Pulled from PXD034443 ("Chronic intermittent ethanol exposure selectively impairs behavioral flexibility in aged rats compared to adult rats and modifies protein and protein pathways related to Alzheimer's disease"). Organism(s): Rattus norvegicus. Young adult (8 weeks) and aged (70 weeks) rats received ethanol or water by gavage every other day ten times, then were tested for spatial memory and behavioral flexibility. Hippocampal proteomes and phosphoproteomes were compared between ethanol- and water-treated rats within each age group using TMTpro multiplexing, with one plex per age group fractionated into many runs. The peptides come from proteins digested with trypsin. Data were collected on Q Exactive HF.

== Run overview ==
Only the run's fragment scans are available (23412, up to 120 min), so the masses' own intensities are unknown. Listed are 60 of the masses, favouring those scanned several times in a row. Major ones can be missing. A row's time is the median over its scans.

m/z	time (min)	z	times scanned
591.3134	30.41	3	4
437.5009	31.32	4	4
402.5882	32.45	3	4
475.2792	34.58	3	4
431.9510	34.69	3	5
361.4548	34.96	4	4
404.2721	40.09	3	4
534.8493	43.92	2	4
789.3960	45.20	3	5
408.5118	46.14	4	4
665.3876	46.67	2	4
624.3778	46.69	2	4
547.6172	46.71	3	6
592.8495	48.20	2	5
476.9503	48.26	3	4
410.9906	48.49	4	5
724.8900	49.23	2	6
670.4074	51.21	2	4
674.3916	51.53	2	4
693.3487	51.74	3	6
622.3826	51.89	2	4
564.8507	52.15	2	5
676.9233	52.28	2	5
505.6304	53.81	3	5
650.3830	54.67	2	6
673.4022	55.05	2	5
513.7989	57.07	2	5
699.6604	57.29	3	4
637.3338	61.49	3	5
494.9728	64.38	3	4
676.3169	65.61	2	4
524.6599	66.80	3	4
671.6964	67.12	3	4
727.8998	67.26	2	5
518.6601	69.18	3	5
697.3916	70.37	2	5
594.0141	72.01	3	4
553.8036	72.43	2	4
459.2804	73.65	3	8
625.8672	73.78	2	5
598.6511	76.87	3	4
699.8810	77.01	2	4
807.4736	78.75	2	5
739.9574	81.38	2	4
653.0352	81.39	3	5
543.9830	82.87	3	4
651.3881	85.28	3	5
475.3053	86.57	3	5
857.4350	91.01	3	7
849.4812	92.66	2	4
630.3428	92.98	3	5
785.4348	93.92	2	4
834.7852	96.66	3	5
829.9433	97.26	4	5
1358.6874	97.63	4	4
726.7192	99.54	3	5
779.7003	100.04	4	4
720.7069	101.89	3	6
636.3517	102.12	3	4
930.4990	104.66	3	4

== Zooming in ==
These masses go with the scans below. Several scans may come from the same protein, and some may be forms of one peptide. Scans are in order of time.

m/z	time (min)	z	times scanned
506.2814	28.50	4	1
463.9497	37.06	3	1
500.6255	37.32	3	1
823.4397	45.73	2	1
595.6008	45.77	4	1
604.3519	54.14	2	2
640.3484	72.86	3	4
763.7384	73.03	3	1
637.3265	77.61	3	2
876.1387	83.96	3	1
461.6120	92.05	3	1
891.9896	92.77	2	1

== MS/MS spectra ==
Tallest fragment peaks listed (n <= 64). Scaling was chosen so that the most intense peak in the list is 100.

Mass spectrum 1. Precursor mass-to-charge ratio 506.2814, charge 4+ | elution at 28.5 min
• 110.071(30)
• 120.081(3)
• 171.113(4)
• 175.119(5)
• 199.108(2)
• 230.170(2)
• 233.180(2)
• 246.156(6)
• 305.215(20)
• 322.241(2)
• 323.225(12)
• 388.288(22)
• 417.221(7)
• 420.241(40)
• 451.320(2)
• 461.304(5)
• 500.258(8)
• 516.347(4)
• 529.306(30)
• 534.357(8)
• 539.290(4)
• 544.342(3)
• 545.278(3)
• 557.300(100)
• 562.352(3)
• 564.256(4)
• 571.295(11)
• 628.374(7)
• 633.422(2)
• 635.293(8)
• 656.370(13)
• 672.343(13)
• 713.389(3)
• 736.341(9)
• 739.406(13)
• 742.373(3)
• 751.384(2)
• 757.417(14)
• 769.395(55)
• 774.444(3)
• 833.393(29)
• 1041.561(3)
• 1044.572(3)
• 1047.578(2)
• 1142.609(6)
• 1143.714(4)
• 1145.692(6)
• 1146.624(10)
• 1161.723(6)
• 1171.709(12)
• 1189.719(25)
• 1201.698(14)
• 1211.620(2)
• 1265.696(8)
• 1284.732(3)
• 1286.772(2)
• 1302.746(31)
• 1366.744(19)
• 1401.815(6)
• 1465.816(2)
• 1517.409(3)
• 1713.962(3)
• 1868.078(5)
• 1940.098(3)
Best hit: [TMTpro]-DHVTK[TMTpro]PTAM[Oxidation]GQGR (high)
Source protein: Family with sequence similarity 131, member B (Fam131b, F8WFH6)
Peak labels: 110.07 imm H | 171.11 int PT-CO | 175.12 y1 | 199.11 int PT | 305.22 tag ion | 417.22 y4 | 420.24 b1 | 500.26 y5-CH4SO | 516.35 int TK[TMTpro]-H2O | 529.31 a2 | 534.36 int TK[TMTpro] | 539.29 b2-H2O | 557.30 b2 | 564.26 y5 | 571.30 y6-CH4SO | 628.37 a3 | 633.42 int VTK[TMTpro] | 635.29 y6 | 656.37 b3 | 672.34 y7-CH4SO | 736.34 y7 | 739.41 b4-H2O | 757.42 b4 | 769.40 y8-CH4SO | 833.39 y8 | 1161.72 a5 | 1171.71 b5-H2O | 1189.72 b5 | 1201.70 y9-CH4SO | 1265.70 y9 | 1286.77 b6 | 1302.75 y10-CH4SO | 1366.74 y10 | 1401.82 y11-CH4SO | 1465.82 y11

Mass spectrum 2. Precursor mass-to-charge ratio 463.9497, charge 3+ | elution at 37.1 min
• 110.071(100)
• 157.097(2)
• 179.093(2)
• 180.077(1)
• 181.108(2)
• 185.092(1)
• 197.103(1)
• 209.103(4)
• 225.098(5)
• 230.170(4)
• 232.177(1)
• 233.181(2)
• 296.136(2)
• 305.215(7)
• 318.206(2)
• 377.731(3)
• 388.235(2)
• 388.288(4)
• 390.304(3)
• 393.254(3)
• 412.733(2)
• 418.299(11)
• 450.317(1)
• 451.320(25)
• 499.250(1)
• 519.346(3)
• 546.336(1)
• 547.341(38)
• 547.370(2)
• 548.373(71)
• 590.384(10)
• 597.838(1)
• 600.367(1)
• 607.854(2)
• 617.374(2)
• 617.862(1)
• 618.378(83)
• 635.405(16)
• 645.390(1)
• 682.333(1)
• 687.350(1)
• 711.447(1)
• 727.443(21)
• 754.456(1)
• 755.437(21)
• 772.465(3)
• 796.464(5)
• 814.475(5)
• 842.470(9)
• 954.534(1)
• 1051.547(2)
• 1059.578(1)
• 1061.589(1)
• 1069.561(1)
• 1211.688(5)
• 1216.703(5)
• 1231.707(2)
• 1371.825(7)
Best hit: [TMTpro]-LEAHSPK[TMTpro] (high)
Source protein: Pleckstrin homology domain containing A5 (Plekha5, E9PTG5)
Peak labels: 110.07 imm H | 157.10 int SP-CO | 181.11 int AH-CO | 185.09 int SP | 197.10 int HS-CO | 209.10 int AH | 225.10 int HS | 296.14 int AHS | 305.22 tag ion | 318.21 y3++ | 377.73 y4-H2O++ | 390.30 a1 | 412.73 b5-H2O++ | 418.30 b1 | 451.32 y1 | 519.35 a2 | 547.34 b2 | 548.37 y2 | 590.38 a3 | 600.37 b3-H2O | 618.38 b3 | 635.41 y3 | 727.44 a4 | 754.46 y4-H2O | 755.44 b4 | 772.47 y4 | 814.48 a5 | 842.47 b5 | 954.53 y6-H2O

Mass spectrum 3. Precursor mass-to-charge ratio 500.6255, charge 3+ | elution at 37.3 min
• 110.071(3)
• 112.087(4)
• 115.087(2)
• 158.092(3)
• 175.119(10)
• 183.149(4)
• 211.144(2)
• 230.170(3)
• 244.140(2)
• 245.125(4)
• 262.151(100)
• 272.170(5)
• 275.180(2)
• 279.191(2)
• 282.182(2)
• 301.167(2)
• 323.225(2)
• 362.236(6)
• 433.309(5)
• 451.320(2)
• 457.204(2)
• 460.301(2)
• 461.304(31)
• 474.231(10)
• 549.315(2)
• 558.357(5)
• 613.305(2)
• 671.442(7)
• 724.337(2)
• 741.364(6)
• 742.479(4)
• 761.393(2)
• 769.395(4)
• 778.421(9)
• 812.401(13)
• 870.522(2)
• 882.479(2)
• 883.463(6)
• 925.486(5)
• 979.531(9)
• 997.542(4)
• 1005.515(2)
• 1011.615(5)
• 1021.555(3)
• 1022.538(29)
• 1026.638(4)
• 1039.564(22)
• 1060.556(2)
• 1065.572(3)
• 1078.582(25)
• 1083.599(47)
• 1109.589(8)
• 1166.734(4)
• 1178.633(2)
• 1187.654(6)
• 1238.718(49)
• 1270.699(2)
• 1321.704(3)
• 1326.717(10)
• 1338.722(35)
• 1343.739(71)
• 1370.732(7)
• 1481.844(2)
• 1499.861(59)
Best hit: [TMTpro]-GVPLAQRPDSR (high)
Source protein: Plexin-B1 (Plxnb1, D3ZDX5)
Peak labels: 112.09 imm R-NH3 | 158.09 y1-NH3 | 175.12 y1 | 183.15 int PL-CO | 211.14 int PL | 244.14 y2-H2O | 245.13 y2-NH3 | 262.15 y2 | 282.18 int PLA | 362.24 b1 | 433.31 a2 | 457.20 y4-NH3 | 461.30 b2 | 474.23 y4 | 558.36 b3 | 613.31 y5-NH3 | 671.44 b4 | 741.36 y6-NH3 | 742.48 b5 | 812.40 y7-NH3 | 925.49 y8-NH3 | 1021.56 y9-H2O | 1022.54 y9-NH3 | 1026.64 b7 | 1039.56 y9 | 1238.72 b9 | 1499.86 precursor

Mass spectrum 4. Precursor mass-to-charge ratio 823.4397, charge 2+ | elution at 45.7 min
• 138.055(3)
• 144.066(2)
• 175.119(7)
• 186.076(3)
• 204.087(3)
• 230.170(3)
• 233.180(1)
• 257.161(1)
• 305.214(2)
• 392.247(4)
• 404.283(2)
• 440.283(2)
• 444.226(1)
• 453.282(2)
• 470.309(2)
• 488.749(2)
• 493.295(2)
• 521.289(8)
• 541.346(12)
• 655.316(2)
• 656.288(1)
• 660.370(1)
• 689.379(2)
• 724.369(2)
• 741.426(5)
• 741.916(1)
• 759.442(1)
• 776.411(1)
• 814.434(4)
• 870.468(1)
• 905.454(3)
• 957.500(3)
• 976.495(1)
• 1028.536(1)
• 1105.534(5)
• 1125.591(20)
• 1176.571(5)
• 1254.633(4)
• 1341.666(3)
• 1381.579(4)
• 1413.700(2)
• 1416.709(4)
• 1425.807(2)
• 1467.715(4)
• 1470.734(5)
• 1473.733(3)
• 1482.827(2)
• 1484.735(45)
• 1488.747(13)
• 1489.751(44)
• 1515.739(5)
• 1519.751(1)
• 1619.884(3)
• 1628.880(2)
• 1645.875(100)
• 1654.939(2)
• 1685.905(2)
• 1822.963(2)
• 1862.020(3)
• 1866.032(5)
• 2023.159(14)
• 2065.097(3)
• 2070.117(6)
Best hit: [TMTpro]-SEPASEAEAPVVR (high)
Source protein: Pleckstrin homology domain containing A5 (Plekha5, E9PTG5)
Peak labels: 175.12 y1 | 257.16 y2-NH3 | 305.21 tag ion | 392.25 b1 | 453.28 y4-NH3 | 470.31 y4 | 493.30 a2 | 521.29 b2 | 541.35 y5 | 689.38 b4 | 741.43 y7 | 776.41 b5 | 814.43 precursor-H2O++ | 870.47 y8 | 905.45 b6 | 957.50 y9 | 976.50 b7 | 1028.54 y10 | 1105.53 b8 | 1125.59 y11 | 1176.57 b9 | 1254.63 y12 | 1645.88 precursor

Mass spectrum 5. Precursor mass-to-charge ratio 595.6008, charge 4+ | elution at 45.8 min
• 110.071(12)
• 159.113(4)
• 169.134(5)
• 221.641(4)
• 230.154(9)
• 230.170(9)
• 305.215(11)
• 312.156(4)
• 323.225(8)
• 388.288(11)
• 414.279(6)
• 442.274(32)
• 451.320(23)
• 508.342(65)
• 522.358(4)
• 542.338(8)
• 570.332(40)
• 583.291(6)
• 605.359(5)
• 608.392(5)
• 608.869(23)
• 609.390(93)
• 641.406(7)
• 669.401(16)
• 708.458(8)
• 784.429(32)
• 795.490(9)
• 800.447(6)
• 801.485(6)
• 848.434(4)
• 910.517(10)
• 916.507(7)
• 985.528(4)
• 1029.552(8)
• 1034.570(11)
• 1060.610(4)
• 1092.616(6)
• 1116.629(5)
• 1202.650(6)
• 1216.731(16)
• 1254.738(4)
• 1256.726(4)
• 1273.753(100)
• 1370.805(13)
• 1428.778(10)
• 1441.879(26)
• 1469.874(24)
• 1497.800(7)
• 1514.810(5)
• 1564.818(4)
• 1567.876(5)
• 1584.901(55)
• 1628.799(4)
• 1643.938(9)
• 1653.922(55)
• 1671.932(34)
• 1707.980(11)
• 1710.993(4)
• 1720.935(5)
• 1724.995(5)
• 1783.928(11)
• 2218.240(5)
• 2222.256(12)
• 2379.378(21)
Best hit: [TMTpro]-HQVDK[TMTpro]GPVDSVTGK[TMTpro] (high)
Source protein: Plexin-B1 (Plxnb1, D3ZDX5)
Peak labels: 110.07 imm H | 221.64 b1++ | 305.22 tag ion | 312.16 int PVD | 414.28 a1 | 442.27 b1 | 451.32 y1 | 508.34 y2 | 542.34 a2 | 570.33 b2 | 605.36 int DK[TMTpro]G | 608.87 b5++ | 609.39 y3 | 641.41 a3 | 669.40 b3 | 708.46 y4 | 784.43 b4 | 795.49 y5 | 910.52 y6 | 1216.73 b5 | 1256.73 b6-NH3 | 1273.75 b6 | 1370.81 b7 | 1441.88 a8 | 1469.87 b8 | 1567.88 b9-NH3 | 1584.90 b9 | 1643.94 a10 | 1653.92 b10-H2O | 1671.93 b10 | 1710.99 y11 | 2379.38 precursor

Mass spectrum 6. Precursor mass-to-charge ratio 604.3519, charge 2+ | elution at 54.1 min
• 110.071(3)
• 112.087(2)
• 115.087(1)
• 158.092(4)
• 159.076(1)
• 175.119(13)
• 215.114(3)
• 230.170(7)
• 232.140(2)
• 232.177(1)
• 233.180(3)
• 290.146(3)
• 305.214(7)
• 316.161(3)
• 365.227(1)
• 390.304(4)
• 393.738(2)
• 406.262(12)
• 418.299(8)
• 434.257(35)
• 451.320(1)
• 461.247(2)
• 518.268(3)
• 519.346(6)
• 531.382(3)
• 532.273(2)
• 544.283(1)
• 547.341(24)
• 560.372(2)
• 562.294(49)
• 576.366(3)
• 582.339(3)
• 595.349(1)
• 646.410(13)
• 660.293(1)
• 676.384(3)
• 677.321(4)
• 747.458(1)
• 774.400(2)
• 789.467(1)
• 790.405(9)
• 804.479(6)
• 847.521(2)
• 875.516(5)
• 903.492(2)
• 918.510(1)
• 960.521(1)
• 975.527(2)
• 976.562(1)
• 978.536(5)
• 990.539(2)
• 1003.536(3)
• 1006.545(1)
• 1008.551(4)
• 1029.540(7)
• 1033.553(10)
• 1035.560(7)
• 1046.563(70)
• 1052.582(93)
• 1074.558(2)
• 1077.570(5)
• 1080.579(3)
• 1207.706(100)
Best hit: [TMTpro]-ILDTGATGR (high)
Source protein: Protein disulfide-isomerase A6 (Pdia6, Q63081)
Peak labels: 112.09 imm R-NH3 | 158.09 y1-NH3 | 175.12 y1 | 215.11 y2-NH3 | 232.14 y2 | 305.21 tag ion | 316.16 y3-NH3 | 390.30 a1 | 418.30 b1 | 461.25 y5 | 531.38 b2 | 544.28 y6-H2O | 562.29 y6 | 595.35 precursor-H2O++ | 646.41 b3 | 660.29 y7-NH3 | 677.32 y7 | 747.46 b4 | 790.41 y8 | 804.48 b5 | 847.52 a6 | 875.52 b6 | 976.56 b7

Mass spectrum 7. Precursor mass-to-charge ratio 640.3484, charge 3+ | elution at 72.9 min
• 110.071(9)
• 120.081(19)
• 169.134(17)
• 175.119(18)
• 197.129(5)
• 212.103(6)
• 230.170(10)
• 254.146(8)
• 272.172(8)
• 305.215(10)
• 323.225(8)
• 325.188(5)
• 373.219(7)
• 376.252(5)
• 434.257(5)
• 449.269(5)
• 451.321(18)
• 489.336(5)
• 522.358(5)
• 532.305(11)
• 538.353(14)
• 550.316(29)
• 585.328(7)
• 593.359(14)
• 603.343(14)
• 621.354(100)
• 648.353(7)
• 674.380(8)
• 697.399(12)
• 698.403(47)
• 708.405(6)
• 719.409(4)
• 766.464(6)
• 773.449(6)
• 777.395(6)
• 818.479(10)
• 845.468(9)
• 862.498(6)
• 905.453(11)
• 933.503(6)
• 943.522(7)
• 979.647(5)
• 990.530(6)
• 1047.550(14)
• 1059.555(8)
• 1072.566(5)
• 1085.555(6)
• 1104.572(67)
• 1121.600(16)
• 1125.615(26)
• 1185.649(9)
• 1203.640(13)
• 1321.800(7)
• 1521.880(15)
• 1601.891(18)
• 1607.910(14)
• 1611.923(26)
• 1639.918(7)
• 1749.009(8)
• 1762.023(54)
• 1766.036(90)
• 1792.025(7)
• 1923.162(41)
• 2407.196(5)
Best hit: [TMTpro]-GSTAPVGGGSFPNITPR (fairly high)
Source protein: Protein disulfide-isomerase A6 (Pdia6, Q63081)
Peak labels: 120.08 imm F | 175.12 y1 | 272.17 y2 | 305.22 tag ion | 325.19 int PNI | 373.22 y3 | 449.27 b2 | 532.31 b3-H2O | 550.32 b3 | 593.36 a4 | 603.34 b4-H2O | 621.35 b4 | 697.40 y6

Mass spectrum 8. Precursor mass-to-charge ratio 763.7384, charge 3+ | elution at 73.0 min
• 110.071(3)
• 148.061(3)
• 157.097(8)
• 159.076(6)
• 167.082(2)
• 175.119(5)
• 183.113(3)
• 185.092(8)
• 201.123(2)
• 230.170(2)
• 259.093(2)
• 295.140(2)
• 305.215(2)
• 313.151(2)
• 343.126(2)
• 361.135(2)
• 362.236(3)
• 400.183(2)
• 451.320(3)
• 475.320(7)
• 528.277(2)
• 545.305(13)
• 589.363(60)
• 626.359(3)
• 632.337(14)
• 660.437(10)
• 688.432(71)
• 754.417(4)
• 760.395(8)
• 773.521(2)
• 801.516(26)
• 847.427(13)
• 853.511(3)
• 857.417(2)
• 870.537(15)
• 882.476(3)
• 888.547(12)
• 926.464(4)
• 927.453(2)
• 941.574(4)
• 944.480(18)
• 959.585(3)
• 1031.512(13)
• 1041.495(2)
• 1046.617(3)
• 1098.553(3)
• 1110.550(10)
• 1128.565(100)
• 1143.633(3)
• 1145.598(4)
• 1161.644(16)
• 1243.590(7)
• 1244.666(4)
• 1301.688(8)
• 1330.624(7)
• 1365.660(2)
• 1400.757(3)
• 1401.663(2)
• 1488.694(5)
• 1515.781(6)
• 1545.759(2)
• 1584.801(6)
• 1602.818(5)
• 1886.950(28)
Best hit: [TMTpro]-GLNVLSASDPSPSQSPSSVR (high)
Source protein: Pleckstrin homology domain containing A5 (Plekha5, E9PTG5)
Peak labels: 157.10 int PS-CO | 159.08 int SA | 167.08 int PS-H2O | 175.12 y1 | 183.11 int LS-H2O | 185.09 int PS | 201.12 int LS | 295.14 int PSQ-H2O | 305.22 tag ion | 313.15 int PSQ | 361.14 int SASD | 362.24 b1 | 400.18 int SPSQ | 475.32 b2 | 528.28 y5-NH3 | 545.31 y5 | 589.36 b3 | 632.34 y6 | 660.44 a4 | 688.43 b4 | 760.40 y7 | 773.52 a5 | 801.52 b5 | 847.43 y8 | 870.54 b6-H2O | 888.55 b6 | 926.46 y9-H2O | 927.45 y9-NH3 | 941.57 b7-H2O | 944.48 y9 | 959.59 b7 | 1031.51 y10 | 1046.62 b8 | 1110.55 y11-H2O | 1128.57 y11 | 1143.63 b9-H2O | 1161.64 b9 | 1243.59 y12 | 1330.62 y13 | 1401.66 y14 | 1488.69 y15

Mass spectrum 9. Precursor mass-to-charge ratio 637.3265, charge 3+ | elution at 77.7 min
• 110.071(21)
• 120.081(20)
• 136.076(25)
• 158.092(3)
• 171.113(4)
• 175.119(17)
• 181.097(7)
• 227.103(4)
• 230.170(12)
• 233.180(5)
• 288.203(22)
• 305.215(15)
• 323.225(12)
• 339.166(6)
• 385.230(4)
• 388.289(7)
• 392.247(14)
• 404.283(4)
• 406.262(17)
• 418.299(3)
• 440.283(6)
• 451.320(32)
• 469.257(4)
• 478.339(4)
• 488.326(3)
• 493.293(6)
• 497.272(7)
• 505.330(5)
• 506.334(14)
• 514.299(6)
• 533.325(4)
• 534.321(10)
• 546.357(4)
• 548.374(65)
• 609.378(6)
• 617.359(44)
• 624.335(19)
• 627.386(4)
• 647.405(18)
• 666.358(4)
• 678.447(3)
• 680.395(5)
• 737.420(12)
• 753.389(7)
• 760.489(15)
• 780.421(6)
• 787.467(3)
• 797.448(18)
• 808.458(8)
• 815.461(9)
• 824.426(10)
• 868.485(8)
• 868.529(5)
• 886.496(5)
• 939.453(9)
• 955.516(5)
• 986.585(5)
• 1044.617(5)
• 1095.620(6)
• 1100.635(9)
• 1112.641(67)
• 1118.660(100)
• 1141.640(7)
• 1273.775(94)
Best hit: [TMTpro]-STMLAYDASSIQYR (fairly high)
Source protein: Gamma-aminobutyric acid receptor subunit beta-2 (Gabrb2, P63138)
Peak labels: 136.08 imm Y | 158.09 y1-NH3 | 175.12 y1 | 305.22 tag ion | 392.25 b1 | 493.29 b2 | 624.34 b3 | 666.36 y5 | 737.42 b4 | 753.39 y6 | 808.46 b5 | 824.43 y7 | 939.45 y8

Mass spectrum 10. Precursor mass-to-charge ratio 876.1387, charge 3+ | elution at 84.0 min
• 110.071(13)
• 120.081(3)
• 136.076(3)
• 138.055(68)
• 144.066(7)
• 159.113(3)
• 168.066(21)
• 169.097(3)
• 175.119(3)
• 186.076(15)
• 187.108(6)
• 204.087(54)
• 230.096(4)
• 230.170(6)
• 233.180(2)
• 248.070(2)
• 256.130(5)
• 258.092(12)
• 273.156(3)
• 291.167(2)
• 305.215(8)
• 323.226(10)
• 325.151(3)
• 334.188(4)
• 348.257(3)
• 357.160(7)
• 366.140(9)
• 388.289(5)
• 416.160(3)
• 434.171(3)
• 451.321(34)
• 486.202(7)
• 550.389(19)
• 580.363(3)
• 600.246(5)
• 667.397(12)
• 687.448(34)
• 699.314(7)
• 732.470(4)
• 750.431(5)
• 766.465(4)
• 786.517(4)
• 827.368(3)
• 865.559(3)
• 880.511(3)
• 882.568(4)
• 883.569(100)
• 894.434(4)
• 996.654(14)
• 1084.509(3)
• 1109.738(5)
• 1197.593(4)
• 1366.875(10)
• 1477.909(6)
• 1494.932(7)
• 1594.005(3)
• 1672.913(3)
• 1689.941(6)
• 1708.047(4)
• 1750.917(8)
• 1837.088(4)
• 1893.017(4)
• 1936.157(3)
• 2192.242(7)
Best hit: VSSC[Carbamidomethyl]PC[Carbamidomethyl]VENVQGSLLIPVHVK[TMTpro] (high)
Source protein: Plexin-B1 (Plxnb1, D3ZDX5)
Peak labels: 110.07 imm H | 159.11 a2 | 169.10 b2-H2O | 187.11 b2 | 230.10 int C[Carbamidomethyl]P-CO | 248.07 int SC[Carbamidomethyl] | 256.13 b3-H2O | 258.09 int C[Carbamidomethyl]P | 305.22 tag ion | 334.19 int PVH | 357.16 int PC[Carbamidomethyl]V | 416.16 b4-H2O | 434.17 b4 | 451.32 y1 | 486.20 int PC[Carbamidomethyl]VE | 550.39 y2 | 600.25 int PC[Carbamidomethyl]VEN | 687.45 y3 | 699.31 int PC[Carbamidomethyl]VENV | 786.52 y4 | 883.57 y5 | 996.65 y6 | 1109.74 y7 | 1366.88 y10 | 1477.91 y11-NH3 | 1494.93 y11 | 1594.01 y12 | 1708.05 y13 | 1837.09 y14 | 1936.16 y15

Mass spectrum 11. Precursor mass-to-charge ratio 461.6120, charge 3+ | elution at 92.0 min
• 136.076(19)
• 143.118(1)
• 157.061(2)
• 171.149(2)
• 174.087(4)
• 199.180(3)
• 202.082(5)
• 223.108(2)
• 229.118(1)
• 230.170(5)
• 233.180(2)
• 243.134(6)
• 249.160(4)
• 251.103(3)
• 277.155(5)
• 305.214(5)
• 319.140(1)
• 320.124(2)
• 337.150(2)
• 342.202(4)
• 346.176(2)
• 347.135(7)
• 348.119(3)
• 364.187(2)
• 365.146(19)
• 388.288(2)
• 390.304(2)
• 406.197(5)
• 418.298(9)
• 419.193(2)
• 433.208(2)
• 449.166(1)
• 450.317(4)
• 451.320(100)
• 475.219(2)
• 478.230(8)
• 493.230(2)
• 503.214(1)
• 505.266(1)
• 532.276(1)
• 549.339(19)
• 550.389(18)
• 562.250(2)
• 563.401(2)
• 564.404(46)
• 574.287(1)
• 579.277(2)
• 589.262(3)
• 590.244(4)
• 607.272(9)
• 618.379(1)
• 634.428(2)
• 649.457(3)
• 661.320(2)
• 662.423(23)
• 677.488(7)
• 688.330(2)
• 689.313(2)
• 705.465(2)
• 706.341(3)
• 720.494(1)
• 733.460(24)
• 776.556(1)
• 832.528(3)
Best hit: NSYLEVLLK[TMTpro] (high)
Source protein: Protein disulfide-isomerase A6 (Pdia6, Q63081)
Peak labels: 136.08 imm Y | 174.09 a2 | 202.08 b2 | 223.11 int SY-CO | 229.12 int EV | 243.13 int LE | 249.16 int YL-CO | 251.10 int SY | 277.16 int YL | 305.21 tag ion | 337.15 a3 | 342.20 int LEV | 346.18 int SYL-H2O | 347.14 b3-H2O | 348.12 b3-NH3 | 364.19 int SYL | 365.15 b3 | 406.20 int YLE | 451.32 y1 | 478.23 b4 | 493.23 int SYLE | 505.27 int YLEV | 564.40 y2 | 579.28 a5 | 589.26 b5-H2O | 590.24 b5-NH3 | 607.27 b5 | 677.49 y3 | 688.33 b6-H2O | 689.31 b6-NH3 | 706.34 b6 | 776.56 y4

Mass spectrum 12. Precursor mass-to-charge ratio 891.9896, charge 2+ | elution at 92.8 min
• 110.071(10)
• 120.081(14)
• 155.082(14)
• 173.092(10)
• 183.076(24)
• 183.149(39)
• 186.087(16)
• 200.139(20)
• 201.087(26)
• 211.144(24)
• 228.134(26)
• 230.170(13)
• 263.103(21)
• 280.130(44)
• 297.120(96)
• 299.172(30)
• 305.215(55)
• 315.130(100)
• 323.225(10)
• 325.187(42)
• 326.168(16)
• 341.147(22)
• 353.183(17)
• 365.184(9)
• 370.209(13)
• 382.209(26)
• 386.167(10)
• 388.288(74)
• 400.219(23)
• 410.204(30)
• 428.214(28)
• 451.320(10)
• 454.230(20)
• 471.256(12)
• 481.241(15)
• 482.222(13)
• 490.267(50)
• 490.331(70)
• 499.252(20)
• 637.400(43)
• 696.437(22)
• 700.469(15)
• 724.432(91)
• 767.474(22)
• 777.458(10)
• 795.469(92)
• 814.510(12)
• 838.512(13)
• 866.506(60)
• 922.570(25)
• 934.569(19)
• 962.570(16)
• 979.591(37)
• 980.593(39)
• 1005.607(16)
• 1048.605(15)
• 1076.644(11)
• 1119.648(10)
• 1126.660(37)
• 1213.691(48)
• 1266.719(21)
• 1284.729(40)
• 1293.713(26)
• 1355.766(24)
Best hit: none found

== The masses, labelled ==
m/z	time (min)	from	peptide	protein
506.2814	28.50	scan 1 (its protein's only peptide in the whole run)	[TMTpro]-DHVTK[TMTpro]PTAM[Oxidation]GQGR	Fam131b (rests on one peptide)
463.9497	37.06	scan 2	[TMTpro]-LEAHSPK[TMTpro]	Plekha5
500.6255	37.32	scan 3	[TMTpro]-GVPLAQRPDSR	Plxnb1
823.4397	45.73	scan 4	[TMTpro]-SEPASEAEAPVVR	Plekha5
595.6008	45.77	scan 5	[TMTpro]-HQVDK[TMTpro]GPVDSVTGK[TMTpro]	Plxnb1
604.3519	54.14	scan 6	[TMTpro]-ILDTGATGR	Pdia6
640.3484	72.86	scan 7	[TMTpro]-GSTAPVGGGSFPNITPR	Pdia6
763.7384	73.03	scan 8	[TMTpro]-GLNVLSASDPSPSQSPSSVR	Plekha5
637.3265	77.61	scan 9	[TMTpro]-STMLAYDASSIQYR	Gabrb2
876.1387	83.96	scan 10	VSSC[Carbamidomethyl]PC[Carbamidomethyl]VENVQGSLLIPVHVK[TMTpro]	Plxnb1
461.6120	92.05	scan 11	NSYLEVLLK[TMTpro]	Pdia6
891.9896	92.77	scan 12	no label	-

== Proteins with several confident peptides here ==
- Scans 2, 4 and 8: 3 peptides of Pleckstrin homology domain containing A5 (Plekha5, E9PTG5). These scans cover residues 655-661, 994-1006 and 1088-1107 of its 1281 residues.
- Scans 3, 5 and 10: 3 peptides of Plexin-B1 (Plxnb1, D3ZDX5). These scans cover residues 908-928, 1702-1715 and 1777-1787 of its 2121 residues.
- Scans 6, 7 and 11: 3 peptides of Protein disulfide-isomerase A6 (Pdia6, Q63081). These scans cover residues 305-322 and 393-409 of its 440 residues.